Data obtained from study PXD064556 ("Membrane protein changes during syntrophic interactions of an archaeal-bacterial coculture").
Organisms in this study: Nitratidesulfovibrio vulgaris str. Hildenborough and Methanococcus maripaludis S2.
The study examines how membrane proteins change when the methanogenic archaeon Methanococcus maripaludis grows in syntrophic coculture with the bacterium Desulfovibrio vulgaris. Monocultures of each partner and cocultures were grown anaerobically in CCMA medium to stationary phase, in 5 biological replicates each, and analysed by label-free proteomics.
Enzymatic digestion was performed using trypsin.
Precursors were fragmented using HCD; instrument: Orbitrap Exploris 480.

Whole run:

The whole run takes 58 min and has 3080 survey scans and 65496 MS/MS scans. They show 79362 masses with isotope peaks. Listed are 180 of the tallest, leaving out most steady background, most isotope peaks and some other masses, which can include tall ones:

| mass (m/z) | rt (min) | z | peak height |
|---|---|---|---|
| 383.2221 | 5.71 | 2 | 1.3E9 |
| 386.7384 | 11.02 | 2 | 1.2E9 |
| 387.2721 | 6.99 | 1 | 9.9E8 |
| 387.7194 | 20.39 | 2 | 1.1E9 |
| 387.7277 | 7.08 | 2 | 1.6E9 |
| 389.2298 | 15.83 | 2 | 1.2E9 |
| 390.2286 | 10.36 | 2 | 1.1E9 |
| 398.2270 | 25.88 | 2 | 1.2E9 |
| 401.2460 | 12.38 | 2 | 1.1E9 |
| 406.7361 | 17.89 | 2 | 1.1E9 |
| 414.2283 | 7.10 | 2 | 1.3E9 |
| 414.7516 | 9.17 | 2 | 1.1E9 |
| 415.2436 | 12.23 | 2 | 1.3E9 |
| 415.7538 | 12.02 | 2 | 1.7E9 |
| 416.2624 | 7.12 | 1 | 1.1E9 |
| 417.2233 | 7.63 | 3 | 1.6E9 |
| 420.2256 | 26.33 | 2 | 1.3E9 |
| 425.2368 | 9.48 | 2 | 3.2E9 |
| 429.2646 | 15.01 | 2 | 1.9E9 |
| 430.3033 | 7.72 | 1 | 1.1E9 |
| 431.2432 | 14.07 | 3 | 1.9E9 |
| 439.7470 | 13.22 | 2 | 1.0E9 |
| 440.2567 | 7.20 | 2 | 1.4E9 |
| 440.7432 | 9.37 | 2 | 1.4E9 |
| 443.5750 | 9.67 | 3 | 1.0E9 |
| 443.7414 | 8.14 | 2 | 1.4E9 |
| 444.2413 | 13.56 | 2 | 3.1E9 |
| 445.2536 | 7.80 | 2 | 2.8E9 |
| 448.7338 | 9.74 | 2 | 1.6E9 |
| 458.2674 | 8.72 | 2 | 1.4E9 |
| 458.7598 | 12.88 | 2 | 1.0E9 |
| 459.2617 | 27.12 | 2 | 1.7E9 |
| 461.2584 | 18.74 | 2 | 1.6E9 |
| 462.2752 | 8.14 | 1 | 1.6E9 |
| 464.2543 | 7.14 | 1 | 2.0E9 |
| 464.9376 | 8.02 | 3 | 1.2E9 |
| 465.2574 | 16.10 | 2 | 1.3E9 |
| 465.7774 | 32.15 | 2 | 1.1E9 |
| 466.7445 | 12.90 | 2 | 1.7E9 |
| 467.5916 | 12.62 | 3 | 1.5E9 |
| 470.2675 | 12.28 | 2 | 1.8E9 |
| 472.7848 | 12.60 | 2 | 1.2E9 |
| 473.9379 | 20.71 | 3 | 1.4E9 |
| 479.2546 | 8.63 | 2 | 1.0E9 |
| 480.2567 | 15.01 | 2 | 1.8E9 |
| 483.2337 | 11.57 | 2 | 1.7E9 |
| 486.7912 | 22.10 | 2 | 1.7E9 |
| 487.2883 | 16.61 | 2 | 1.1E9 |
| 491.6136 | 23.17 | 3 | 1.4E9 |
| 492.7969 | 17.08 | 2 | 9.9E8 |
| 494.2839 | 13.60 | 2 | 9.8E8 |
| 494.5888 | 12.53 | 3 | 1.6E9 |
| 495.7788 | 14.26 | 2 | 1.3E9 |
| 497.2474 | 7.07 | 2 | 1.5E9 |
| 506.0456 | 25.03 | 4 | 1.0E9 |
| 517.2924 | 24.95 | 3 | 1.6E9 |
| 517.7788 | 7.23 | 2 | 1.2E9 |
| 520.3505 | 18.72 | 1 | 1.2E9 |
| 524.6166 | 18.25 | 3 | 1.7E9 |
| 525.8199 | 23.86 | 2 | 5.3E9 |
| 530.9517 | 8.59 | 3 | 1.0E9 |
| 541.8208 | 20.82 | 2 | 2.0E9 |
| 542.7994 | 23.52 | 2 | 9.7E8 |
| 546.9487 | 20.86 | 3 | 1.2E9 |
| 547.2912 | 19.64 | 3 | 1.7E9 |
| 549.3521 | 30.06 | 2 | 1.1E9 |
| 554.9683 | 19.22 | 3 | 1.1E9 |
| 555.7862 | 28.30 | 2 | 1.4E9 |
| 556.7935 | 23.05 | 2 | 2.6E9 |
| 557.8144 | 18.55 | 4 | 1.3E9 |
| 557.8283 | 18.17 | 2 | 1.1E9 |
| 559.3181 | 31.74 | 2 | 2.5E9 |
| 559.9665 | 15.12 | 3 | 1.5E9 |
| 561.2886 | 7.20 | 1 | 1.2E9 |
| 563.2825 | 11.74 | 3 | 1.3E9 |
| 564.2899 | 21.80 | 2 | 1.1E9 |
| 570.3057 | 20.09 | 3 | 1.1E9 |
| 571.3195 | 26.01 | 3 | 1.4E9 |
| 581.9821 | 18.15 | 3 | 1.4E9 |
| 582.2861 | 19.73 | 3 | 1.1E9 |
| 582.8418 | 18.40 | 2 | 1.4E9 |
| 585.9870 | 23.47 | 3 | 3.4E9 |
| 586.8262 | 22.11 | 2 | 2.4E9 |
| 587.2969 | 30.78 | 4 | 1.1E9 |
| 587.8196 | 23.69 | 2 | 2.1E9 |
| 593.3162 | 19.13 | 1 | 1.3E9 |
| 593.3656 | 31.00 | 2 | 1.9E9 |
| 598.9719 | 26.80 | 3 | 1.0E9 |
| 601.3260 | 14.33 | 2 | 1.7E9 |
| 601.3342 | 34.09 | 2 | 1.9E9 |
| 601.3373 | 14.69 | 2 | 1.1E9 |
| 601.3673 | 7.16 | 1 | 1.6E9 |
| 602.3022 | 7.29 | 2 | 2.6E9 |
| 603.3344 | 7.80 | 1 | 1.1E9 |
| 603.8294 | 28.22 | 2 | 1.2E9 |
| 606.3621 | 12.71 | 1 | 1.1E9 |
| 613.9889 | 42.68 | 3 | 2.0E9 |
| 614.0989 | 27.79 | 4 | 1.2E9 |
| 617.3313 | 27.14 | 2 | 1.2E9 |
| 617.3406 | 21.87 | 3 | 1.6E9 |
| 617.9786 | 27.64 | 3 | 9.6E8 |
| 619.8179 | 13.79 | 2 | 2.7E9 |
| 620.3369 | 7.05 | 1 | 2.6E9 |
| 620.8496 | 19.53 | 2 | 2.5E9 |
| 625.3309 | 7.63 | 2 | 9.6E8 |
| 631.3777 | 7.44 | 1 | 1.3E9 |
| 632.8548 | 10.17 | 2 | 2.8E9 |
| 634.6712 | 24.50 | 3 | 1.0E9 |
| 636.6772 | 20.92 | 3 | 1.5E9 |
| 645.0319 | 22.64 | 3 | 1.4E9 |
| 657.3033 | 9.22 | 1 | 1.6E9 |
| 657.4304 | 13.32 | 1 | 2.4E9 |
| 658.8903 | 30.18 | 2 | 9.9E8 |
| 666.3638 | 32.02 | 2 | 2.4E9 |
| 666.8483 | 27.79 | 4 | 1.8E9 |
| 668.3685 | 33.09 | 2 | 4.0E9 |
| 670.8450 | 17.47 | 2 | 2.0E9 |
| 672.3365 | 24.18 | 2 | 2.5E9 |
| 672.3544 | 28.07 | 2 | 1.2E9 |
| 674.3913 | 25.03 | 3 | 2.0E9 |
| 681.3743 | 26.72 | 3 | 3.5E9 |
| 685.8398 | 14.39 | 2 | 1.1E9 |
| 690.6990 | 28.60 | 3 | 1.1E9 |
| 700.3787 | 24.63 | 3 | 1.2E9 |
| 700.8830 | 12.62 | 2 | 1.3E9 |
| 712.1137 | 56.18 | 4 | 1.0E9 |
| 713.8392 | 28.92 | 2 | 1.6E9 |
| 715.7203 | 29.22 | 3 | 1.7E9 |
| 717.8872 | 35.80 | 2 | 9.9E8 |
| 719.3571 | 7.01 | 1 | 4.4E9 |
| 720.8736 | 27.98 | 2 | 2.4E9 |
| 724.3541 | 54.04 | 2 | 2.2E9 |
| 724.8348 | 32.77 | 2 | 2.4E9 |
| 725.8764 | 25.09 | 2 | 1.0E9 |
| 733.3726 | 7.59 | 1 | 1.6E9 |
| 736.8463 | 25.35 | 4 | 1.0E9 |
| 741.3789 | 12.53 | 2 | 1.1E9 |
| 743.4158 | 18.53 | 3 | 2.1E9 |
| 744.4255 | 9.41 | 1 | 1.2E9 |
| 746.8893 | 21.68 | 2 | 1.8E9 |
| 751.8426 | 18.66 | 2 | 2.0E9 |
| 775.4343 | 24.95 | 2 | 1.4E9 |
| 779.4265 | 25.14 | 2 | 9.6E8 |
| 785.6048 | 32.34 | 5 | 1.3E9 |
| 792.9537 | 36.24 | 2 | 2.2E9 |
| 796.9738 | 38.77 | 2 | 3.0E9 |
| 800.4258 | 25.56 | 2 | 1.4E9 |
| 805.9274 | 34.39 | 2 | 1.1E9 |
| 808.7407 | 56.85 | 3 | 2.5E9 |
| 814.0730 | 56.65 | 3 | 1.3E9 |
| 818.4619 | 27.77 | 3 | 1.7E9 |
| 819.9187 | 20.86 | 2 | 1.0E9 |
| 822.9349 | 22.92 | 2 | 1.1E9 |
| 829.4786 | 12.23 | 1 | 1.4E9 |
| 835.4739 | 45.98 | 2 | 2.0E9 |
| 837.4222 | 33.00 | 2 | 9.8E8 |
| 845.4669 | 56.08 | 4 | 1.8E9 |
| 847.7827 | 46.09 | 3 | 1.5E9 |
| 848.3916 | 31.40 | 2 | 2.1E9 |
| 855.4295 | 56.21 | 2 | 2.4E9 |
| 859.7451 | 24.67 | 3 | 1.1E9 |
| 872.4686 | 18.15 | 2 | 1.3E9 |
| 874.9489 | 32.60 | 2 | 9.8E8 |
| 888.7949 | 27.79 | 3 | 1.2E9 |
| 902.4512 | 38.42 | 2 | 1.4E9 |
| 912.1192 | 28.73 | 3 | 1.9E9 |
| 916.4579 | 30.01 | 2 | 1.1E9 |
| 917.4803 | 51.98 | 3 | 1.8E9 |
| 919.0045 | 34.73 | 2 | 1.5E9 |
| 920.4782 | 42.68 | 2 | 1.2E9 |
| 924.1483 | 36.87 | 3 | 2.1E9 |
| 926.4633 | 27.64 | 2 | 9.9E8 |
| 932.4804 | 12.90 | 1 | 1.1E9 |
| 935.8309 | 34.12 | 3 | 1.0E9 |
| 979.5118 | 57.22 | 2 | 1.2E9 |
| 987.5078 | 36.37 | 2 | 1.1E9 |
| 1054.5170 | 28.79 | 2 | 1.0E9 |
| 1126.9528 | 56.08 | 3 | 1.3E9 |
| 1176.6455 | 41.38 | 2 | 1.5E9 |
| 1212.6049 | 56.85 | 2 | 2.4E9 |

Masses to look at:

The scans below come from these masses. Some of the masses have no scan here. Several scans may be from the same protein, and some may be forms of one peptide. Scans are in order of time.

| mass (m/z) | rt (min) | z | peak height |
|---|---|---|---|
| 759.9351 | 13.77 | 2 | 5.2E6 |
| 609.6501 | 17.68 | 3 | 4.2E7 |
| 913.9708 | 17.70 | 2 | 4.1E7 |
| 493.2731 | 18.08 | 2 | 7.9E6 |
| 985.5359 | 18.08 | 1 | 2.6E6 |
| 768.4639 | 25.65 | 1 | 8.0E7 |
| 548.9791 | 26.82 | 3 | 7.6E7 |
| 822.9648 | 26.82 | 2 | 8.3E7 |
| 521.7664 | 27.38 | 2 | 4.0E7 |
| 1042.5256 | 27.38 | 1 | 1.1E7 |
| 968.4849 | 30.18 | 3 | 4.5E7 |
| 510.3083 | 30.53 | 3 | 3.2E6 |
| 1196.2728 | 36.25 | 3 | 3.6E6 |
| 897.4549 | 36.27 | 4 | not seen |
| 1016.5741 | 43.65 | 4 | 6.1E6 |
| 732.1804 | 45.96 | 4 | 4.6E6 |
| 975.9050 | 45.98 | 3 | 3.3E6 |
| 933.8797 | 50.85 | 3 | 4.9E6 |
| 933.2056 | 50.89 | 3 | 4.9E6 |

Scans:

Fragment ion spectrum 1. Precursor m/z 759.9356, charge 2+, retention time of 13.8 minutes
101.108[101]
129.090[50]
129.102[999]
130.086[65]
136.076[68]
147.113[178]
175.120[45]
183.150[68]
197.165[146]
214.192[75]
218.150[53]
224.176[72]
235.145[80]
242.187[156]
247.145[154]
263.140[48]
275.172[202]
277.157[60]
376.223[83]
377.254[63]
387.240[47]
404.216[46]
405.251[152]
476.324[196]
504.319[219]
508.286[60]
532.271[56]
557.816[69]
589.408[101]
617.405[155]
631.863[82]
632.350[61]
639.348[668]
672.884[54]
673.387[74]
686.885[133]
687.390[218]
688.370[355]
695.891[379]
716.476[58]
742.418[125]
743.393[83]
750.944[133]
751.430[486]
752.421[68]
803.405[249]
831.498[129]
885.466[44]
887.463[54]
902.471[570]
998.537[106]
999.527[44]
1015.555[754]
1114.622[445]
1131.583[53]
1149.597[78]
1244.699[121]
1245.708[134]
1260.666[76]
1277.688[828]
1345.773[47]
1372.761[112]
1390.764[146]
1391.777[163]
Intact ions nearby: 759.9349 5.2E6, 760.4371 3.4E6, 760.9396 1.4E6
Best candidate: KIYVIVDRQEGAK (prob. 99%)
Marked peaks:
101.108[101] (a1)
129.090[50] (?)
129.102[999] (y1-H2O)
130.086[65] (y1-NH3)
136.076[68] (imm. Y)
147.113[178] (y1)
175.120[45] (?)
183.150[68] (?)
197.165[146] (?)
214.192[75] (a2)
218.150[53] (y2)
224.176[72] (b2-H2O)
235.145[80] (internal YV-CO)
242.187[156] (b2)
247.145[154] (?)
263.140[48] (internal YV)
275.172[202] (y3)
277.157[60] (internal IY)
376.223[83] (internal IYV)
377.254[63] (a3)
387.240[47] (b3-H2O)
404.216[46] (y4)
405.251[152] (b3)
476.324[196] (a4)
504.319[219] (b4)
508.286[60] (y9++)
532.271[56] (y5)
557.816[69] (y10++)
589.408[101] (a5)
617.405[155] (b5)
631.863[82] (?)
632.350[61] (?)
639.348[668] (y11++)
672.884[54] (?)
673.387[74] (?)
686.885[133] (b12++)
687.390[218] (b12++ iso1)
688.370[355] (y6)
695.891[379] (y12++)
716.476[58] (b6)
742.418[125] (?)
743.393[83] (?)
750.944[133] (?)
751.430[486] (p-NH3++)
752.421[68] (?)
803.405[249] (y7)
831.498[129] (b7)
885.466[44] (?)
887.463[54] (?)
902.471[570] (y8)
998.537[106] (y9-NH3)
999.527[44] (?)
1015.555[754] (y9)
1114.622[445] (y10)
1131.583[53] (?)
1149.597[78] (?)
1244.699[121] (b10)
1245.708[134] (b10 iso1)
1260.666[76] (y11-NH3)
1277.688[828] (y11)
1345.773[47] (?)
1372.761[112] (b12)
1390.764[146] (y12)
1391.777[163] (y12 iso1)

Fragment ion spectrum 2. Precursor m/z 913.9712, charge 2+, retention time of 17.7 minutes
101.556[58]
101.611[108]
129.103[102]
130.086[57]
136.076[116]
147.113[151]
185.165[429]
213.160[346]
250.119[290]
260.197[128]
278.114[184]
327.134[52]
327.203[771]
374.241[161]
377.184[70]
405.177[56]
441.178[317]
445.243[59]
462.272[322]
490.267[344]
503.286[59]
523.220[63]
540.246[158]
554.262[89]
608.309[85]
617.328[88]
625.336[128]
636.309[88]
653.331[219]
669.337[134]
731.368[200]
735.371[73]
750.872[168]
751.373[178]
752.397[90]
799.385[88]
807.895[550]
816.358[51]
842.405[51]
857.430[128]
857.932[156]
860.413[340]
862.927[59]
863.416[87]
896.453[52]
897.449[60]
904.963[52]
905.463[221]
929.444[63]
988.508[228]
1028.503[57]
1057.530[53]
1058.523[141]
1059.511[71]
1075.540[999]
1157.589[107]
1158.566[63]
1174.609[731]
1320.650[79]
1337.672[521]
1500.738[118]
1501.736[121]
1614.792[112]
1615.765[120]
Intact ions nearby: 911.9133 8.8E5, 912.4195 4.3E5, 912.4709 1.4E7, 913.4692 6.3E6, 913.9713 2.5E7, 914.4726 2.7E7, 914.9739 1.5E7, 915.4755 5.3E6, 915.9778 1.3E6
Best candidate: LVNYYVSKENNENLK (prob. 99%)
Marked peaks:
101.556[58] (?)
101.611[108] (?)
129.103[102] (y1-H2O)
130.086[57] (y1-NH3)
136.076[116] (imm. Y)
147.113[151] (y1)
185.165[429] (a2)
213.160[346] (b2)
250.119[290] (internal NY-CO)
260.197[128] (y2)
278.114[184] (internal NY)
327.134[52] (internal YY)
327.203[771] (b3)
374.241[161] (y3)
377.184[70] (internal VNY)
405.177[56] (?)
441.178[317] (internal NYY)
445.243[59] (?)
462.272[322] (a4)
490.267[344] (b4)
503.286[59] (y4)
523.220[63] (?)
540.246[158] (internal VNYY)
554.262[89] (?)
608.309[85] (?)
617.328[88] (y5)
625.336[128] (a5)
636.309[88] (b5-NH3)
653.331[219] (b5)
669.337[134] (y11++)
731.368[200] (y6)
735.371[73] (b6-NH3)
750.872[168] (y12++)
751.373[178] (y12++ iso1)
752.397[90] (b6)
799.385[88] (y13-NH3++)
807.895[550] (y13++)
816.358[51] (?)
842.405[51] (y7-H2O)
857.430[128] (y14++)
857.932[156] (y14++ iso1)
860.413[340] (y7)
862.927[59] (?)
863.416[87] (?)
896.453[52] (?)
897.449[60] (?)
904.963[52] (p-H2O++)
905.463[221] (p-NH3++)
929.444[63] (?)
988.508[228] (y8)
1028.503[57] (?)
1057.530[53] (y9-H2O)
1058.523[141] (y9-NH3)
1059.511[71] (?)
1075.540[999] (y9)
1157.589[107] (y10-NH3)
1158.566[63] (?)
1174.609[731] (y10)
1320.650[79] (y11-NH3)
1337.672[521] (y11)
1500.738[118] (y12)
1501.736[121] (y12 iso1)
1614.792[112] (y13)
1615.765[120] (?)

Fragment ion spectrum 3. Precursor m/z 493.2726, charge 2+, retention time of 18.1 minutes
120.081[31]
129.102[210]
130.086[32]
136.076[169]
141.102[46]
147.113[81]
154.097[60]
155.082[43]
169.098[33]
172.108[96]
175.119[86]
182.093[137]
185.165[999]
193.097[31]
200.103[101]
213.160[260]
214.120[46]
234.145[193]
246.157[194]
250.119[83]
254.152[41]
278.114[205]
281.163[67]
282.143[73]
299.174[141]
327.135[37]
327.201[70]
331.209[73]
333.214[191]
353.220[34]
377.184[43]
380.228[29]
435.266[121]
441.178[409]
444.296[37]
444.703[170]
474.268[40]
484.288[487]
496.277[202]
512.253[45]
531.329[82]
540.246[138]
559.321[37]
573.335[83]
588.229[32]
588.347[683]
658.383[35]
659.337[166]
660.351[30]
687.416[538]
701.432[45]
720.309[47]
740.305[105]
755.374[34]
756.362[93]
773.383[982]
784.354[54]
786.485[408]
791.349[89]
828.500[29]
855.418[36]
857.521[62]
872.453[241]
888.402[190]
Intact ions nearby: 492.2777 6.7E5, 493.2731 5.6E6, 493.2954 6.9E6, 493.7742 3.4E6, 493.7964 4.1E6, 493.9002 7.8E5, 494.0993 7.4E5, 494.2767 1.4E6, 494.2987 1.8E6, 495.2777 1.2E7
Compared with scan 2, this peptide measures about 841.40 Da lighter. The peaks in common include that scan's b2, b3 and y1. Shifted by that mass: scan 2's y9 to 234.145 (y2 here), y10 to 333.214 (y3 here), y11 to 496.277 (y4 here), y12 to 659.337 (y5 here), y13 to 773.383 (y6 here).
Best candidate: LVNYYVSK (prob. 99%)
Marked peaks:
120.081[31] (?)
129.102[210] (y1-H2O)
130.086[32] (y1-NH3)
136.076[169] (imm. Y)
141.102[46] (?)
147.113[81] (y1)
154.097[60] (?)
155.082[43] (?)
169.098[33] (?)
172.108[96] (?)
175.119[86] (?)
182.093[137] (?)
185.165[999] (a2)
193.097[31] (?)
200.103[101] (?)
213.160[260] (b2)
214.120[46] (?)
234.145[193] (y2)
246.157[194] (?)
250.119[83] (?)
254.152[41] (?)
278.114[205] (?)
281.163[67] (?)
282.143[73] (?)
299.174[141] (?)
327.135[37] (?)
327.201[70] (b3)
331.209[73] (?)
333.214[191] (y3)
353.220[34] (?)
377.184[43] (internal VNY)
380.228[29] (?)
435.266[121] (?)
441.178[409] (internal NYY)
444.296[37] (?)
444.703[170] (?)
474.268[40] (?)
484.288[487] (?)
496.277[202] (y4)
512.253[45] (?)
531.329[82] (?)
540.246[138] (internal VNYY)
559.321[37] (?)
573.335[83] (?)
588.229[32] (?)
588.347[683] (?)
658.383[35] (?)
659.337[166] (y5)
660.351[30] (?)
687.416[538] (?)
701.432[45] (?)
720.309[47] (?)
740.305[105] (?)
755.374[34] (y6-H2O)
756.362[93] (y6-NH3)
773.383[982] (y6)
784.354[54] (?)
786.485[408] (?)
791.349[89] (?)
828.500[29] (?)
855.418[36] (y7-NH3)
857.521[62] (?)
872.453[241] (y7)
888.402[190] (?)
Likely co-fragmented peptide: QAVVGSIGVR, charge 2, m/z 493.30; its peaks: y1 175.119, b2 200.103, b3 299.174, y3 331.209, y4 444.296, y5 531.329, y6 588.347, y7 687.416, y8 786.485, y9 857.521

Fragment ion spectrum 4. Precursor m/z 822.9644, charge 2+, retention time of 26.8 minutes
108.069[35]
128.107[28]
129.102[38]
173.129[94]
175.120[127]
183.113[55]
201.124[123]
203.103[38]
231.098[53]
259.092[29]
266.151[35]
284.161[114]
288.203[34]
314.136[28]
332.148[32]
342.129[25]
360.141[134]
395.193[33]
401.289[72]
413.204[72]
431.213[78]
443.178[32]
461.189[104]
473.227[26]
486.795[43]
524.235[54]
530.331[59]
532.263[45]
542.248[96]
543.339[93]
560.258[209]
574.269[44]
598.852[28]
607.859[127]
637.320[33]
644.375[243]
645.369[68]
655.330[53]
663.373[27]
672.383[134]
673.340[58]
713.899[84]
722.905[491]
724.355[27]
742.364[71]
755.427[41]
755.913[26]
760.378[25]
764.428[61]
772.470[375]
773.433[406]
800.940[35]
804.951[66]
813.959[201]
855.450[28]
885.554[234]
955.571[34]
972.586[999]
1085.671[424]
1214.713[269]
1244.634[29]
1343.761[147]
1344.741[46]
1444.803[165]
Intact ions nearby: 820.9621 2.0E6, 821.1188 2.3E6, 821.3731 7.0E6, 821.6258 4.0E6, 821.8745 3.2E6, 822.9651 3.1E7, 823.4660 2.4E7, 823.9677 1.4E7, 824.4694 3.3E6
Best candidate: VTTEEISLKNELIR (prob. 99%)
Marked peaks:
108.069[35] (?)
128.107[28] (?)
129.102[38] (?)
173.129[94] (a2)
175.120[127] (y1)
183.113[55] (b2-H2O)
201.124[123] (b2)
203.103[38] (internal TT)
231.098[53] (internal TE)
259.092[29] (internal EE)
266.151[35] (?)
284.161[114] (b3-H2O)
288.203[34] (y2)
314.136[28] (internal TTE-H2O)
332.148[32] (internal TTE)
342.129[25] (internal TEE-H2O)
360.141[134] (internal TEE)
395.193[33] (?)
401.289[72] (y3)
413.204[72] (b4-H2O)
431.213[78] (b4)
443.178[32] (?)
461.189[104] (internal TTEE)
473.227[26] (internal TEEI)
486.795[43] (y8++)
524.235[54] (?)
530.331[59] (y4)
532.263[45] (a5)
542.248[96] (b5-H2O)
543.339[93] (y9++)
560.258[209] (b5)
574.269[44] (?)
598.852[28] (y10-H2O++)
607.859[127] (y10++)
637.320[33] (?)
644.375[243] (y5)
645.369[68] (?)
655.330[53] (b6-H2O)
663.373[27] (y11-H2O++)
672.383[134] (y11++)
673.340[58] (b6)
713.899[84] (y12-H2O++)
722.905[491] (y12++)
724.355[27] (?)
742.364[71] (b7-H2O)
755.427[41] (?)
755.913[26] (?)
760.378[25] (b7)
764.428[61] (y13-H2O++)
772.470[375] (y6)
773.433[406] (y13++)
800.940[35] (?)
804.951[66] (?)
813.959[201] (p-H2O++)
855.450[28] (b8-H2O)
885.554[234] (y7)
955.571[34] (?)
972.586[999] (y8)
1085.671[424] (y9)
1214.713[269] (y10)
1244.634[29] (b11)
1343.761[147] (y11)
1344.741[46] (?)
1444.803[165] (y12)

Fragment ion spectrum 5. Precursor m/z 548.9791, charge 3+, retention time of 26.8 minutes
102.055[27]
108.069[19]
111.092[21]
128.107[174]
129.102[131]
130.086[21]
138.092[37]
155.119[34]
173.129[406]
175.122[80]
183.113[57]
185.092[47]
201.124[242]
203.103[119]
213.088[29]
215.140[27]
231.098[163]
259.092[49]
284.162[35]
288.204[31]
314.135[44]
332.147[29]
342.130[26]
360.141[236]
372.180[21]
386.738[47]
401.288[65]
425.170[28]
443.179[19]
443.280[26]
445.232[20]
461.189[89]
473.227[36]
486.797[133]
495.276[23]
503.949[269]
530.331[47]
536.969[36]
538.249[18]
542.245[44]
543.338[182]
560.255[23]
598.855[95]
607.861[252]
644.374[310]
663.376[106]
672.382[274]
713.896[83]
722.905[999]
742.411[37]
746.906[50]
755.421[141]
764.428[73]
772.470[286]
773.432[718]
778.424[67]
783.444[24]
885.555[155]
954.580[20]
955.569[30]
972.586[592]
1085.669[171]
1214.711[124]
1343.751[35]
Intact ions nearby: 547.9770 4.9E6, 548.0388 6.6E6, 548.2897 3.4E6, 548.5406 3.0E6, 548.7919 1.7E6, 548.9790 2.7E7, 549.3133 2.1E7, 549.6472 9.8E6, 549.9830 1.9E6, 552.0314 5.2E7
The same neutral mass as scan 4, in a different charge state and at about the same time. Shared peaks include that scan's y9, y9++, y10, y10++, y11, y11++, y12++ and y13++.
Best candidate: VTTEEISLKNELIR (prob. 99%)
Marked peaks:
102.055[27] (imm. E)
108.069[19] (?)
111.092[21] (?)
128.107[174] (?)
129.102[131] (?)
130.086[21] (?)
138.092[37] (?)
155.119[34] (?)
173.129[406] (a2)
175.122[80] (y1)
183.113[57] (b2-H2O)
185.092[47] (internal TT-H2O)
201.124[242] (b2)
203.103[119] (internal TT)
213.088[29] (internal TE-H2O)
215.140[27] (?)
231.098[163] (internal TE)
259.092[49] (internal EE)
284.162[35] (b3-H2O)
288.204[31] (y2)
314.135[44] (internal TTE-H2O)
332.147[29] (internal TTE)
342.130[26] (internal TEE-H2O)
360.141[236] (internal TEE)
372.180[21] (internal EEI)
386.738[47] (y6++)
401.288[65] (y3)
425.170[28] (?)
443.179[19] (?)
443.280[26] (y7++)
445.232[20] (?)
461.189[89] (internal TTEE)
473.227[36] (internal TEEI)
486.797[133] (y8++)
495.276[23] (?)
503.949[269] (?)
530.331[47] (y4)
536.969[36] (?)
538.249[18] (?)
542.245[44] (b5-H2O)
543.338[182] (y9++)
560.255[23] (b5)
598.855[95] (y10-H2O++)
607.861[252] (y10++)
644.374[310] (y5)
663.376[106] (y11-H2O++)
672.382[274] (y11++)
713.896[83] (y12-H2O++)
722.905[999] (y12++)
742.411[37] (?)
746.906[50] (?)
755.421[141] (?)
764.428[73] (y13-H2O++)
772.470[286] (y6)
773.432[718] (y13++)
778.424[67] (?)
783.444[24] (?)
885.555[155] (y7)
954.580[20] (y8-H2O)
955.569[30] (?)
972.586[592] (y8)
1085.669[171] (y9)
1214.711[124] (y10)
1343.751[35] (y11)

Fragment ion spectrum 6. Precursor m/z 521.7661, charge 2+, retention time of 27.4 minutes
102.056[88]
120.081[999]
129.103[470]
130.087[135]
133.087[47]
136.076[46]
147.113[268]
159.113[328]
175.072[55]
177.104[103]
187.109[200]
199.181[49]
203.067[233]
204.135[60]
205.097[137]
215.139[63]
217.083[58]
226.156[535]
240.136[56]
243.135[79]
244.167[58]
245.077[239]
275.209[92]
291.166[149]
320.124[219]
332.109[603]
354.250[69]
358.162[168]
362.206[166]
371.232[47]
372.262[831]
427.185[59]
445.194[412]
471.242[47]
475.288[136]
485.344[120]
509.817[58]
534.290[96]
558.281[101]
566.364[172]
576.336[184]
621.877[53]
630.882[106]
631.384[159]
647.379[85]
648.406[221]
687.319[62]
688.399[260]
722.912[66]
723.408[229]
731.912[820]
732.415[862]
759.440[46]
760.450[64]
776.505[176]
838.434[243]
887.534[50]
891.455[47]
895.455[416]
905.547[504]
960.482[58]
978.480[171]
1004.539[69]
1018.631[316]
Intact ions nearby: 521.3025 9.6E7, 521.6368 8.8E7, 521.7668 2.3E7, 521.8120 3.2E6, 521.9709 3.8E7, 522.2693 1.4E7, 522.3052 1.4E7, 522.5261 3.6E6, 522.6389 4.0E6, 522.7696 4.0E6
Best candidate: FGDFTLASGK (prob. 99%)
Marked peaks:
102.056[88] (?)
120.081[999] (imm. F)
129.103[470] (y1-H2O)
130.087[135] (y1-NH3)
133.087[47] (?)
136.076[46] (?)
147.113[268] (y1)
159.113[328] (?)
175.072[55] (?)
177.104[103] (a2)
187.109[200] (y2-NH3)
199.181[49] (?)
203.067[233] (?)
204.135[60] (y2)
205.097[137] (b2)
215.139[63] (?)
217.083[58] (?)
226.156[535] (?)
240.136[56] (?)
243.135[79] (?)
244.167[58] (?)
245.077[239] (?)
275.209[92] (?)
291.166[149] (y3)
320.124[219] (b3)
332.109[603] (?)
354.250[69] (?)
358.162[168] (?)
362.206[166] (y4)
371.232[47] (?)
372.262[831] (?)
427.185[59] (?)
445.194[412] (?)
471.242[47] (?)
475.288[136] (y5)
485.344[120] (?)
509.817[58] (?)
534.290[96] (?)
558.281[101] (?)
566.364[172] (?)
576.336[184] (y6)
621.877[53] (?)
630.882[106] (?)
631.384[159] (?)
647.379[85] (?)
648.406[221] (?)
687.319[62] (?)
688.399[260] (?)
722.912[66] (?)
723.408[229] (y7)
731.912[820] (?)
732.415[862] (?)
759.440[46] (?)
760.450[64] (?)
776.505[176] (?)
838.434[243] (y8)
887.534[50] (?)
891.455[47] (?)
895.455[416] (y9)
905.547[504] (?)
960.482[58] (?)
978.480[171] (?)
1004.539[69] (?)
1018.631[316] (?)
Likely co-fragmented peptide: VSDELIEKYLPKK, charge 3, m/z 521.30; its peaks: y2 275.209, y3 372.262, y4 485.344, y5 648.406, y6 776.505, y7 905.547, y8 1018.631

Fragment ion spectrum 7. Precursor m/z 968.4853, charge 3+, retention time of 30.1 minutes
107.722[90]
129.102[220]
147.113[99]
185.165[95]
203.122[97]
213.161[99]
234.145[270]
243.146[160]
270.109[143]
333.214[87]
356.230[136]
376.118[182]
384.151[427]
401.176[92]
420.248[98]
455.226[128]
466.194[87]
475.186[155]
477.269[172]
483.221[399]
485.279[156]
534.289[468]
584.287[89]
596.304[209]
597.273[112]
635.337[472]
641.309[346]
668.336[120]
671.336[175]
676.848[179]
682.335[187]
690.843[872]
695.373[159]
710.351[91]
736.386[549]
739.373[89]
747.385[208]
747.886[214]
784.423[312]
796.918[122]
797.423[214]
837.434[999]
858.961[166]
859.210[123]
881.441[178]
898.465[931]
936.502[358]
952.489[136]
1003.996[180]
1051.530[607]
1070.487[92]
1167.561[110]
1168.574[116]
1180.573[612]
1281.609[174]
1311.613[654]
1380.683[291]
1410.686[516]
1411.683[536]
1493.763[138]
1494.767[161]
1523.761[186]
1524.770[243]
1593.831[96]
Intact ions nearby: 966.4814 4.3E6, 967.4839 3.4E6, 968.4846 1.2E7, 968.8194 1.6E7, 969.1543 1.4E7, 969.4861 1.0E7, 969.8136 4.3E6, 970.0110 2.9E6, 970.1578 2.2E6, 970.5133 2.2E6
Best candidate: NKIEGELNPGDNVIVMEDVTTTGGSVSK (prob. 99%)
Marked peaks:
107.722[90] (?)
129.102[220] (y1-H2O)
147.113[99] (y1)
185.165[95] (internal VI-CO)
203.122[97] (?)
213.161[99] (internal VI)
234.145[270] (y2)
243.146[160] (b2)
270.109[143] (internal PGD)
333.214[87] (y3)
356.230[136] (b3)
376.118[182] (internal MED)
384.151[427] (internal NPGD)
401.176[92] (?)
420.248[98] (y4)
455.226[128] (?)
466.194[87] (?)
475.186[155] (internal VMED)
477.269[172] (y5)
483.221[399] (internal PGDNV)
485.279[156] (?)
534.289[468] (y6)
584.287[89] (b11++)
596.304[209] (internal PGDNVI)
597.273[112] (?)
635.337[472] (y7)
641.309[346] (b12++)
668.336[120] (?)
671.336[175] (b6)
676.848[179] (?)
682.335[187] (b13-NH3++)
690.843[872] (b13++)
695.373[159] (?)
710.351[91] (?)
736.386[549] (y8)
739.373[89] (?)
747.385[208] (b14++)
747.886[214] (b14++ iso1)
784.423[312] (b7)
796.918[122] (b15++)
797.423[214] (b15++ iso1)
837.434[999] (y9)
858.961[166] (?)
859.210[123] (?)
881.441[178] (b8-NH3)
898.465[931] (b8)
936.502[358] (y10)
952.489[136] (?)
1003.996[180] (?)
1051.530[607] (y11)
1070.487[92] (?)
1167.561[110] (b11)
1168.574[116] (b11 iso1)
1180.573[612] (y12)
1281.609[174] (b12)
1311.613[654] (y13)
1380.683[291] (b13)
1410.686[516] (y14)
1411.683[536] (y14 iso1)
1493.763[138] (b14)
1494.767[161] (b14 iso1)
1523.761[186] (y15)
1524.770[243] (y15 iso1)
1593.831[96] (?)

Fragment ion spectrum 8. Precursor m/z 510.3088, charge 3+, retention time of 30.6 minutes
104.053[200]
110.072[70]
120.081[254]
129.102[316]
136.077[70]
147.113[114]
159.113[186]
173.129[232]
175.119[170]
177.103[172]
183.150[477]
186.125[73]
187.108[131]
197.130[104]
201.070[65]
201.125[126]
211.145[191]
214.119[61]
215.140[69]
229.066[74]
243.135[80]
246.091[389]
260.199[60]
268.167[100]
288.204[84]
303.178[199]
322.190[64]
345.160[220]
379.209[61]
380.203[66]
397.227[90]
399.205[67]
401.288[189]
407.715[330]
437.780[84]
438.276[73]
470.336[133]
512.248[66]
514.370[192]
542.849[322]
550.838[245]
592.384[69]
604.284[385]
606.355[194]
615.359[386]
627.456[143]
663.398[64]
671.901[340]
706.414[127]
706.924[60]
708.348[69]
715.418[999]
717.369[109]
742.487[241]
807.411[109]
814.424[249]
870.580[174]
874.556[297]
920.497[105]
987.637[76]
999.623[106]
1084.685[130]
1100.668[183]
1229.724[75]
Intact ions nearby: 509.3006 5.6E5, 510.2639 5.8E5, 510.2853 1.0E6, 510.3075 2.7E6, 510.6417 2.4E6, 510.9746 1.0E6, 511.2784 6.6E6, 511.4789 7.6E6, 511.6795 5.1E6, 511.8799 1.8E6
Best candidate: VSLETEKDLLIIR (prob. 90%)
Marked peaks:
104.053[200] (?)
110.072[70] (?)
120.081[254] (?)
129.102[316] (?)
136.077[70] (?)
147.113[114] (?)
159.113[186] (a2)
173.129[232] (?)
175.119[170] (y1)
177.103[172] (?)
183.150[477] (?)
186.125[73] (?)
187.108[131] (b2)
197.130[104] (?)
201.070[65] (?)
201.125[126] (?)
211.145[191] (?)
214.119[61] (?)
215.140[69] (?)
229.066[74] (?)
243.135[80] (?)
246.091[389] (?)
260.199[60] (?)
268.167[100] (?)
288.204[84] (y2)
303.178[199] (?)
322.190[64] (?)
345.160[220] (?)
379.209[61] (?)
380.203[66] (?)
397.227[90] (?)
399.205[67] (?)
401.288[189] (y3)
407.715[330] (?)
437.780[84] (?)
438.276[73] (?)
470.336[133] (?)
512.248[66] (?)
514.370[192] (y4)
542.849[322] (?)
550.838[245] (y9++)
592.384[69] (?)
604.284[385] (?)
606.355[194] (y10-H2O++)
615.359[386] (y10++)
627.456[143] (y5)
663.398[64] (?)
671.901[340] (y11++)
706.414[127] (y12-H2O++)
706.924[60] (?)
708.348[69] (?)
715.418[999] (y12++)
717.369[109] (?)
742.487[241] (y6)
807.411[109] (?)
814.424[249] (?)
870.580[174] (y7)
874.556[297] (?)
920.497[105] (?)
987.637[76] (?)
999.623[106] (y8)
1084.685[130] (?)
1100.668[183] (y9)
1229.724[75] (y10)

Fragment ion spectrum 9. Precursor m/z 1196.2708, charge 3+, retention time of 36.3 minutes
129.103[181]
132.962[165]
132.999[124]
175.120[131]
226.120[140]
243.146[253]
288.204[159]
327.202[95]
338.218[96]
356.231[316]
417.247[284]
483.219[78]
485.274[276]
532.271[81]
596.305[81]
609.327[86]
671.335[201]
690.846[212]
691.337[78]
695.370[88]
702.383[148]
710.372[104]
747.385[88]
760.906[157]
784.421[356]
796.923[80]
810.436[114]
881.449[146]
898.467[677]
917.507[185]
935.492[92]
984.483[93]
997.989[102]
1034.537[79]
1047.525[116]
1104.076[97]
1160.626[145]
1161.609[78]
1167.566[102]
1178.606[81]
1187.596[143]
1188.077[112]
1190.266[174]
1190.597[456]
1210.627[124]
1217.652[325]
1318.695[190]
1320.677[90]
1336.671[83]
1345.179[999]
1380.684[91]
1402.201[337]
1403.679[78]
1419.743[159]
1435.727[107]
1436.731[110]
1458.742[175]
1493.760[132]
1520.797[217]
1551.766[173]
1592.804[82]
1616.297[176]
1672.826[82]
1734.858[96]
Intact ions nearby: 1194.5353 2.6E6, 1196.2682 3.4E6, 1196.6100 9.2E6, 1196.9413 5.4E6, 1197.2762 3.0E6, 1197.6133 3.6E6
Relative to scan 7, the neutral mass is about 683.36 Da heavier. The peaks in common include that scan's b7, b8, b11, b13, b13++, b14, b14++ and b15++. Moved by the same mass: scan 7's y2 to 917.507 (y8 here), y5 to 1160.626 (y11 here), y6 to 1217.652 (y12 here), y7 to 1318.695 (y13 here), y8 to 1419.743 (y14 here).
Best candidate: NKIEGELNPGDNVIVMEDVTTTGGSVSKAVDEIR (prob. 99%)
Marked peaks:
129.103[181] (?)
132.962[165] (?)
132.999[124] (?)
175.120[131] (y1)
226.120[140] (b2-NH3)
243.146[253] (b2)
288.204[159] (y2)
327.202[95] (internal NVI)
338.218[96] (b3-H2O)
356.231[316] (b3)
417.247[284] (y3)
483.219[78] (internal PGDNV)
485.274[276] (b4)
532.271[81] (y4)
596.305[81] (internal PGDNVI)
609.327[86] (y12++)
671.335[201] (b6)
690.846[212] (b13++)
691.337[78] (?)
695.370[88] (?)
702.383[148] (y6)
710.372[104] (y14++)
747.385[88] (b14++)
760.906[157] (y15++)
784.421[356] (b7)
796.923[80] (b15++)
810.436[114] (y16++)
881.449[146] (b8-NH3)
898.467[677] (b8)
917.507[185] (y8)
935.492[92] (?)
984.483[93] (b18++)
997.989[102] (y19++)
1034.537[79] (b10-H2O)
1047.525[116] (y20++)
1104.076[97] (y21++)
1160.626[145] (y11)
1161.609[78] (?)
1167.566[102] (b11)
1178.606[81] (?)
1187.596[143] (?)
1188.077[112] (?)
1190.266[174] (p-H2O+++)
1190.597[456] (p-NH3+++)
1210.627[124] (y23++)
1217.652[325] (y12)
1318.695[190] (y13)
1320.677[90] (?)
1336.671[83] (y26-NH3++)
1345.179[999] (y26++)
1380.684[91] (b13)
1402.201[337] (y27++)
1403.679[78] (?)
1419.743[159] (y14)
1435.727[107] (?)
1436.731[110] (?)
1458.742[175] (y28++)
1493.760[132] (b14)
1520.797[217] (y15)
1551.766[173] (y30++)
1592.804[82] (b15)
1616.297[176] (y31++)
1672.826[82] (y32++)
1734.858[96] (y17)

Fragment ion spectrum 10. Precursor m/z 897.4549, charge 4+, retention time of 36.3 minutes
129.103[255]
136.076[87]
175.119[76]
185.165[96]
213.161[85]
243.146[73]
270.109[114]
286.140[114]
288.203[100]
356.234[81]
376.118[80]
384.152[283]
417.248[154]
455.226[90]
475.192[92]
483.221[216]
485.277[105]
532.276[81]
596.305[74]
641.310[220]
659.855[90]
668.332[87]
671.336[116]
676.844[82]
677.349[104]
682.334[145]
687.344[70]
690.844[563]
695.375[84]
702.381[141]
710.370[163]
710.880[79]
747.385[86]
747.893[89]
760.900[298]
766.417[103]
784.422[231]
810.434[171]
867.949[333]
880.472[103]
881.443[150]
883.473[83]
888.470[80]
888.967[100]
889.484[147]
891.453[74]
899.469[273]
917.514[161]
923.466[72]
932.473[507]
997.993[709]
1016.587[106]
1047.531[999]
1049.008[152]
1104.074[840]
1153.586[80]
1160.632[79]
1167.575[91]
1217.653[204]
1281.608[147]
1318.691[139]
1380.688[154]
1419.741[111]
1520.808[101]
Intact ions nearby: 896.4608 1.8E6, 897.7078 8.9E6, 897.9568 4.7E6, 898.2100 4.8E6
The same neutral mass as scan 9, at another charge and at about the same time. Shared peaks include that scan's y14, y14++, y15, y15++, y16++, y19++, y20++ and y21++.
Best candidate: NKIEGELNPGDNVIVMEDVTTTGGSVSKAVDEIR (prob. 99%)
Marked peaks:
129.103[255] (?)
136.076[87] (?)
175.119[76] (y1)
185.165[96] (internal VI-CO)
213.161[85] (internal VI)
243.146[73] (b2)
270.109[114] (internal PGD)
286.140[114] (internal AVD)
288.203[100] (y2)
356.234[81] (b3)
376.118[80] (internal MED)
384.152[283] (internal NPGD)
417.248[154] (y3)
455.226[90] (?)
475.192[92] (?)
483.221[216] (internal PGDNV)
485.277[105] (b4)
532.276[81] (y4)
596.305[74] (internal PGDNVI)
641.310[220] (b12++)
659.855[90] (y13++)
668.332[87] (?)
671.336[116] (b6)
676.844[82] (?)
677.349[104] (?)
682.334[145] (b13-NH3++)
687.344[70] (?)
690.844[563] (b13++)
695.375[84] (?)
702.381[141] (y6)
710.370[163] (y14++)
710.880[79] (?)
747.385[86] (b14++)
747.893[89] (b14++ iso1)
760.900[298] (y15++)
766.417[103] (b7-H2O)
784.422[231] (b7)
810.434[171] (y16++)
867.949[333] (y17++)
880.472[103] (?)
881.443[150] (b8-NH3)
883.473[83] (?)
888.470[80] (?)
888.967[100] (?)
889.484[147] (?)
891.453[74] (?)
899.469[273] (?)
917.514[161] (y8)
923.466[72] (y18-H2O++)
932.473[507] (y18++)
997.993[709] (y19++)
1016.587[106] (y9)
1047.531[999] (y20++)
1049.008[152] (?)
1104.074[840] (y21++)
1153.586[80] (y22++)
1160.632[79] (y11)
1167.575[91] (b11)
1217.653[204] (y12)
1281.608[147] (b12)
1318.691[139] (y13)
1380.688[154] (b13)
1419.741[111] (y14)
1520.808[101] (y15)

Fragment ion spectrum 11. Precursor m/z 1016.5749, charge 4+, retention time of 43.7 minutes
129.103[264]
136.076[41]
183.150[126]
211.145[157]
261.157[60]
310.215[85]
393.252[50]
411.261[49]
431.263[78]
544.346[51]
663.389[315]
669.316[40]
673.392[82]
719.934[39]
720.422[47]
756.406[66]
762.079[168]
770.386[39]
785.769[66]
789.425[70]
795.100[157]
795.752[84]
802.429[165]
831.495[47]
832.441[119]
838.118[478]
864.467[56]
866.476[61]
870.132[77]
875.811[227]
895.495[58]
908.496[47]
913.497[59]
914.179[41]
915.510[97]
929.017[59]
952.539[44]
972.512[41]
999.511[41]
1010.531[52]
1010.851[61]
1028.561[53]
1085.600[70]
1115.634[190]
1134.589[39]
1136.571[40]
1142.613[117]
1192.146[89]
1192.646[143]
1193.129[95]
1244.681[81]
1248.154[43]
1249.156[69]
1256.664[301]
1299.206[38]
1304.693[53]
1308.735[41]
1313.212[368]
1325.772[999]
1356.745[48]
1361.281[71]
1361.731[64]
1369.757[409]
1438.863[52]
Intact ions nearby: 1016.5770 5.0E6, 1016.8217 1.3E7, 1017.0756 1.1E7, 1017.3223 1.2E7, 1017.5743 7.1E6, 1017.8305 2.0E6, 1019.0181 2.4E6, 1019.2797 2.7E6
Best candidate: KIYVIVDRQEGAKENLAQNNVELIPLVTIEELGLNK (prob. 90%)
Marked peaks:
129.103[264] (y1-H2O)
136.076[41] (imm. Y)
183.150[126] (internal IP-CO)
211.145[157] (internal IP)
261.157[60] (y2)
310.215[85] (internal PLV)
393.252[50] (?)
411.261[49] (internal PLVT)
431.263[78] (y4)
544.346[51] (y5)
663.389[315] (y12++)
669.316[40] (?)
673.392[82] (y6)
719.934[39] (y13++)
720.422[47] (?)
756.406[66] (?)
762.079[168] (b20+++)
770.386[39] (?)
785.769[66] (?)
789.425[70] (?)
795.100[157] (b21+++)
795.752[84] (?)
802.429[165] (y7)
831.495[47] (b7)
832.441[119] (?)
838.118[478] (b22+++)
864.467[56] (?)
866.476[61] (?)
870.132[77] (?)
875.811[227] (b23+++)
895.495[58] (?)
908.496[47] (?)
913.497[59] (b24+++)
914.179[41] (?)
915.510[97] (y8)
929.017[59] (b16++)
952.539[44] (?)
972.512[41] (?)
999.511[41] (?)
1010.531[52] (?)
1010.851[61] (?)
1028.561[53] (b18++)
1085.600[70] (b19++)
1115.634[190] (y10)
1134.589[39] (?)
1136.571[40] (?)
1142.613[117] (b20++)
1192.146[89] (b21++)
1192.646[143] (b21++ iso1)
1193.129[95] (?)
1244.681[81] (?)
1248.154[43] (b22-NH3++)
1249.156[69] (?)
1256.664[301] (b22++)
1299.206[38] (?)
1304.693[53] (b23-NH3++)
1308.735[41] (y12-NH3)
1313.212[368] (b23++)
1325.772[999] (y12)
1356.745[48] (?)
1361.281[71] (?)
1361.731[64] (?)
1369.757[409] (b24++)
1438.863[52] (y13)

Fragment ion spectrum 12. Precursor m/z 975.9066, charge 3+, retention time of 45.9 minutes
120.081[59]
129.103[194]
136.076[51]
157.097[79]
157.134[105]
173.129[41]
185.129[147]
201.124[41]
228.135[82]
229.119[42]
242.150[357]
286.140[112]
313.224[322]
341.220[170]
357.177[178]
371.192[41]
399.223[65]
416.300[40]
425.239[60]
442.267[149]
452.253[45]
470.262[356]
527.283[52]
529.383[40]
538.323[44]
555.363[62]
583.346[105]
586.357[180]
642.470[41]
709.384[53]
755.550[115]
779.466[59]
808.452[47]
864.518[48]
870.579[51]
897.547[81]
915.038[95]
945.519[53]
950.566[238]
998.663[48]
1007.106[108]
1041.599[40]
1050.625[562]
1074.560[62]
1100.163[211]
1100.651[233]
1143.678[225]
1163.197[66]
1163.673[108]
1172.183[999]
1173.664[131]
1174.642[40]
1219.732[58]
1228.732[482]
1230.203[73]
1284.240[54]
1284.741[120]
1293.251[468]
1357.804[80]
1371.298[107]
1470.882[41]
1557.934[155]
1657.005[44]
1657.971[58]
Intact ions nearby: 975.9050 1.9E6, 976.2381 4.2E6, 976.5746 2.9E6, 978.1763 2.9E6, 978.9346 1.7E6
Best candidate: IAGVELGSVSIATAVSLETEKDLLIIRK (prob. 99%)
Marked peaks:
120.081[59] (?)
129.103[194] (y1-H2O)
136.076[51] (?)
157.097[79] (internal GV)
157.134[105] (a2)
173.129[41] (internal SI-CO)
185.129[147] (b2)
201.124[41] (internal SI)
228.135[82] (internal AGV)
229.119[42] (internal VE)
242.150[357] (b3)
286.140[112] (internal GVE)
313.224[322] (y5-NH3++)
341.220[170] (b4)
357.177[178] (internal AGVE)
371.192[41] (?)
399.223[65] (internal GVEL)
416.300[40] (y3)
425.239[60] (?)
442.267[149] (a5)
452.253[45] (b5-H2O)
470.262[356] (b5)
527.283[52] (?)
529.383[40] (y4)
538.323[44] (?)
555.363[62] (y9-H2O++)
583.346[105] (b6)
586.357[180] (?)
642.470[41] (y5)
709.384[53] (b8-H2O)
755.550[115] (y6)
779.466[59] (y13++)
808.452[47] (b9-H2O)
864.518[48] (y15++)
870.579[51] (y7)
897.547[81] (?)
915.038[95] (y16++)
945.519[53] (?)
950.566[238] (y17++)
998.663[48] (y8)
1007.106[108] (y18++)
1041.599[40] (y19-H2O++)
1050.625[562] (y19++)
1074.560[62] (?)
1100.163[211] (y20++)
1100.651[233] (?)
1143.678[225] (y21++)
1163.197[66] (?)
1163.673[108] (y22-NH3++)
1172.183[999] (y22++)
1173.664[131] (?)
1174.642[40] (?)
1219.732[58] (y23-H2O++)
1228.732[482] (y23++)
1230.203[73] (?)
1284.240[54] (y24-H2O++)
1284.741[120] (y24-NH3++)
1293.251[468] (y24++)
1357.804[80] (y11)
1371.298[107] (y26++)
1470.882[41] (y12)
1557.934[155] (y13)
1657.005[44] (y14)
1657.971[58] (?)

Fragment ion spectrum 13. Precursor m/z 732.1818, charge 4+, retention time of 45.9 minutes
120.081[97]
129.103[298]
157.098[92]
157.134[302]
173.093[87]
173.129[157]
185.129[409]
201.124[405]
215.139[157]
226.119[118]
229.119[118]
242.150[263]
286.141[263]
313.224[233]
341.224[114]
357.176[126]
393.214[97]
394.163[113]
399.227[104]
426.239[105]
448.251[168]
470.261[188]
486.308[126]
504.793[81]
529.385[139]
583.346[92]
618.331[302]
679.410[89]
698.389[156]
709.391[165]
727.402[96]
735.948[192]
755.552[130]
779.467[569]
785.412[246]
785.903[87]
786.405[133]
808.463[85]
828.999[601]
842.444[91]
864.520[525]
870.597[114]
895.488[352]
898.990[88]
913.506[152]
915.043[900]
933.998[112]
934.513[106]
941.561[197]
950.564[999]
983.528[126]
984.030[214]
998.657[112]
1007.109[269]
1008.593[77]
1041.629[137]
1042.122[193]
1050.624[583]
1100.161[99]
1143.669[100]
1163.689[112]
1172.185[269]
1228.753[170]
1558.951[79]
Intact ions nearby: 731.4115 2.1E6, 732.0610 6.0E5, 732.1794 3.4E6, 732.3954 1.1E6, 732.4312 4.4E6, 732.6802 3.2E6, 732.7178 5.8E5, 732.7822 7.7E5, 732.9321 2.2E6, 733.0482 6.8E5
The same neutral mass as scan 12, at another charge and at about the same time. The peaks in common include that scan's y15++, y16++, y17++, y18++, y19++, y20++, y21++ and y22++.
Best candidate: IAGVELGSVSIATAVSLETEKDLLIIRK (prob. 99%)
Marked peaks:
120.081[97] (?)
129.103[298] (y1-H2O)
157.098[92] (internal GV)
157.134[302] (a2)
173.093[87] (internal AT)
173.129[157] (internal SI-CO)
185.129[409] (b2)
201.124[405] (internal SI)
215.139[157] (?)
226.119[118] (?)
229.119[118] (?)
242.150[263] (b3)
286.141[263] (?)
313.224[233] (y5-NH3++)
341.224[114] (b4)
357.176[126] (internal AGVE)
393.214[97] (?)
394.163[113] (?)
399.227[104] (?)
426.239[105] (?)
448.251[168] (?)
470.261[188] (b5)
486.308[126] (?)
504.793[81] (?)
529.385[139] (y4)
583.346[92] (b6)
618.331[302] (?)
679.410[89] (y11++)
698.389[156] (?)
709.391[165] (b8-H2O)
727.402[96] (b8)
735.948[192] (y12++)
755.552[130] (y6)
779.467[569] (y13++)
785.412[246] (?)
785.903[87] (?)
786.405[133] (?)
808.463[85] (b9-H2O)
828.999[601] (y14++)
842.444[91] (?)
864.520[525] (y15++)
870.597[114] (?)
895.488[352] (b10-H2O)
898.990[88] (?)
913.506[152] (b10)
915.043[900] (y16++)
933.998[112] (?)
934.513[106] (?)
941.561[197] (y17-H2O++)
950.564[999] (y17++)
983.528[126] (?)
984.030[214] (?)
998.657[112] (?)
1007.109[269] (y18++)
1008.593[77] (?)
1041.629[137] (y19-H2O++)
1042.122[193] (y19-NH3++)
1050.624[583] (y19++)
1100.161[99] (y20++)
1143.669[100] (y21++)
1163.689[112] (?)
1172.185[269] (y22++)
1228.753[170] (y10)
1558.951[79] (?)
Likely co-fragmented peptide: DIGLIIHMSAGTSISPDPNKK, charge 3, m/z 732.06; its peaks: b2 229.119, b3 286.141, b4 399.227, y4 486.308, y6 698.389

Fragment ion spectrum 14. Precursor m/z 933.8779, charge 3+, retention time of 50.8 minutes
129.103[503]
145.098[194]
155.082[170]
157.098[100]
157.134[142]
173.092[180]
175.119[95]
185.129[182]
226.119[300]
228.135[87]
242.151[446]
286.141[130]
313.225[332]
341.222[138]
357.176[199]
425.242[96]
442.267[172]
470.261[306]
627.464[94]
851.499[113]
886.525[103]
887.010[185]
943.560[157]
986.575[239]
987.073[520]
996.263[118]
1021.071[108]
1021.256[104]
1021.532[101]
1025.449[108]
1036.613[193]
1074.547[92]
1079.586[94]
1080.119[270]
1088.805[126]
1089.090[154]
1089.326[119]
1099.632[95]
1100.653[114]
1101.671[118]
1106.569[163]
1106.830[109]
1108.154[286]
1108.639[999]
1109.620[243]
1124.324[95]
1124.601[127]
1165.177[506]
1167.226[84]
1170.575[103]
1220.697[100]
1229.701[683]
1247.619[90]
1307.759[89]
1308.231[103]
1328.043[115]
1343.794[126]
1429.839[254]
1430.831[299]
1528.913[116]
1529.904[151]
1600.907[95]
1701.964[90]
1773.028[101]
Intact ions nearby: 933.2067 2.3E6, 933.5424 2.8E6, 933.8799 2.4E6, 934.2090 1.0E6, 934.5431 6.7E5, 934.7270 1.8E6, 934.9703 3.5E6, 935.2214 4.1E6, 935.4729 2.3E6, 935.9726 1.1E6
Best candidate: IAGVELGSVSIATAVSLETEKDLLIIR at M+2 (prob. 90%)
Marked peaks:
129.103[503] (?)
145.098[194] (?)
155.082[170] (?)
157.098[100] (?)
157.134[142] (a2)
173.092[180] (?)
175.119[95] (y1)
185.129[182] (b2)
226.119[300] (?)
228.135[87] (internal AGV)
242.151[446] (b3)
286.141[130] (internal GVE)
313.225[332] (a4)
341.222[138] (b4)
357.176[199] (internal AGVE)
425.242[96] (?)
442.267[172] (a5)
470.261[306] (b5)
627.464[94] (y5)
851.499[113] (?)
886.525[103] (y16++)
887.010[185] (?)
943.560[157] (?)
986.575[239] (y18++)
987.073[520] (y18++ iso1)
996.263[118] (?)
1021.071[108] (?)
1021.256[104] (?)
1021.532[101] (?)
1025.449[108] (?)
1036.613[193] (?)
1074.547[92] (?)
1079.586[94] (?)
1080.119[270] (?)
1088.805[126] (?)
1089.090[154] (?)
1089.326[119] (?)
1099.632[95] (y21-NH3++)
1100.653[114] (y9)
1101.671[118] (?)
1106.569[163] (?)
1106.830[109] (?)
1108.154[286] (?)
1108.639[999] (?)
1109.620[243] (?)
1124.324[95] (?)
1124.601[127] (?)
1165.177[506] (?)
1167.226[84] (?)
1170.575[103] (?)
1220.697[100] (y23-NH3++)
1229.701[683] (y10)
1247.619[90] (?)
1307.759[89] (?)
1308.231[103] (?)
1328.043[115] (?)
1343.794[126] (?)
1429.839[254] (y12)
1430.831[299] (y12 iso1)
1528.913[116] (y13)
1529.904[151] (y13 iso1)
1600.907[95] (?)
1701.964[90] (?)
1773.028[101] (?)

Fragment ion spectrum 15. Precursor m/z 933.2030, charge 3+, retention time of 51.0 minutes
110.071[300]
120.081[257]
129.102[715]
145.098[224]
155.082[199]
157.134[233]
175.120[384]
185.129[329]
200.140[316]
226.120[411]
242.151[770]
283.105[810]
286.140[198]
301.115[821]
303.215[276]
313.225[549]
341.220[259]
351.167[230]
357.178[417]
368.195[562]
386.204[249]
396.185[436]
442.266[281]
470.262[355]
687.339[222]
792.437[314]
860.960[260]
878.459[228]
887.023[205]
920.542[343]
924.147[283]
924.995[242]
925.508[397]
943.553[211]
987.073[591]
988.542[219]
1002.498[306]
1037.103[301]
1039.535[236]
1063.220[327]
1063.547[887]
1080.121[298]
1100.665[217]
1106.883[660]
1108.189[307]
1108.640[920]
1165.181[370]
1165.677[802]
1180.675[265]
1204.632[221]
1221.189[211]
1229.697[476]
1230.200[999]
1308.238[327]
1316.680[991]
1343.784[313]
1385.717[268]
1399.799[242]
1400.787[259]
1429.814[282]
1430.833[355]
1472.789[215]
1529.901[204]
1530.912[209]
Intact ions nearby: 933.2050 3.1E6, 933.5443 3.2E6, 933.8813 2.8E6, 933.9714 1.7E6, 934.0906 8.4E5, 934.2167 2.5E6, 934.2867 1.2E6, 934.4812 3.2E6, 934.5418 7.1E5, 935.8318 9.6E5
Against scan 12, this peptide measures about 128.11 Da lighter. The peaks in common include scan 12's b2, b3, b4 and b5. Shifted by that mass: that scan's y11 to 1229.697 (y10 here), y13 to 1429.814 (y12 here).
Best candidate: IAGVELGSVSIATAVSLETEKDLLIIR (prob. 90%)
Marked peaks:
110.071[300] (?)
120.081[257] (?)
129.102[715] (?)
145.098[224] (?)
155.082[199] (?)
157.134[233] (a2)
175.120[384] (y1)
185.129[329] (b2)
200.140[316] (?)
226.120[411] (?)
242.151[770] (b3)
283.105[810] (?)
286.140[198] (?)
301.115[821] (?)
303.215[276] (?)
313.225[549] (a4)
341.220[259] (b4)
351.167[230] (?)
357.178[417] (?)
368.195[562] (?)
386.204[249] (?)
396.185[436] (?)
442.266[281] (a5)
470.262[355] (b5)
687.339[222] (?)
792.437[314] (?)
860.960[260] (?)
878.459[228] (?)
887.023[205] (?)
920.542[343] (?)
924.147[283] (?)
924.995[242] (?)
925.508[397] (?)
943.553[211] (?)
987.073[591] (?)
988.542[219] (?)
1002.498[306] (?)
1037.103[301] (?)
1039.535[236] (?)
1063.220[327] (?)
1063.547[887] (?)
1080.121[298] (?)
1100.665[217] (y9)
1106.883[660] (?)
1108.189[307] (?)
1108.640[920] (?)
1165.181[370] (?)
1165.677[802] (?)
1180.675[265] (b13-H2O)
1204.632[221] (?)
1221.189[211] (?)
1229.697[476] (y10)
1230.200[999] (?)
1308.238[327] (?)
1316.680[991] (?)
1343.784[313] (?)
1385.717[268] (?)
1399.799[242] (?)
1400.787[259] (?)
1429.814[282] (y12)
1430.833[355] (?)
1472.789[215] (?)
1529.901[204] (?)
1530.912[209] (?)

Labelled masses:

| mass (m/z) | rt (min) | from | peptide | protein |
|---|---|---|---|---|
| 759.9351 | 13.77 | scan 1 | KIYVIVDRQEGAK | pyrE |
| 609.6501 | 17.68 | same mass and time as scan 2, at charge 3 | LVNYYVSKENNENLK | pyrE |
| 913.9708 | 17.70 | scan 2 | LVNYYVSKENNENLK | pyrE |
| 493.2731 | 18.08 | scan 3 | LVNYYVSK | pyrE |
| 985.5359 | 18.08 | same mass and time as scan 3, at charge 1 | LVNYYVSK | pyrE |
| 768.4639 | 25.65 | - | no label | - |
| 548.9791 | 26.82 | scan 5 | VTTEEISLKNELIR | pyrE |
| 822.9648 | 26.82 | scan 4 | VTTEEISLKNELIR | pyrE |
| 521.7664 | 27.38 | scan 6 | FGDFTLASGK | pyrE |
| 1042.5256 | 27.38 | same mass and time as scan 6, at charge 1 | FGDFTLASGK | pyrE |
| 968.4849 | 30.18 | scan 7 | NKIEGELNPGDNVIVMEDVTTTGGSVSK | pyrE |
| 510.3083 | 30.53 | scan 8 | VSLETEKDLLIIR | pyrE |
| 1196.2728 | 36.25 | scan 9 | NKIEGELNPGDNVIVMEDVTTTGGSVSKAVDEIR | pyrE |
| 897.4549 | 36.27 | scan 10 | NKIEGELNPGDNVIVMEDVTTTGGSVSKAVDEIR | pyrE |
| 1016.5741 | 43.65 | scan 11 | KIYVIVDRQEGAKENLAQNNVELIPLVTIEELGLNK | pyrE |
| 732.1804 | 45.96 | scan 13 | IAGVELGSVSIATAVSLETEKDLLIIRK | pyrE |
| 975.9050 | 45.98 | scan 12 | IAGVELGSVSIATAVSLETEKDLLIIRK | pyrE |
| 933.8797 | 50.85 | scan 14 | IAGVELGSVSIATAVSLETEKDLLIIR at M+2 | pyrE |
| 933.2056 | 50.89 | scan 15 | IAGVELGSVSIATAVSLETEKDLLIIR | pyrE |

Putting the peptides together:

- Scans 1, 2, 3, 4, 5, 6, 7, 8, 9, 10, 11, 12, 13, 14 and 15: 11 peptides of Orotate phosphoribosyltransferase (pyrE, Q6LX60). These scans cover residues 2-15, 25-34, 58-100, 109-142 and 150-185 of its 185 residues.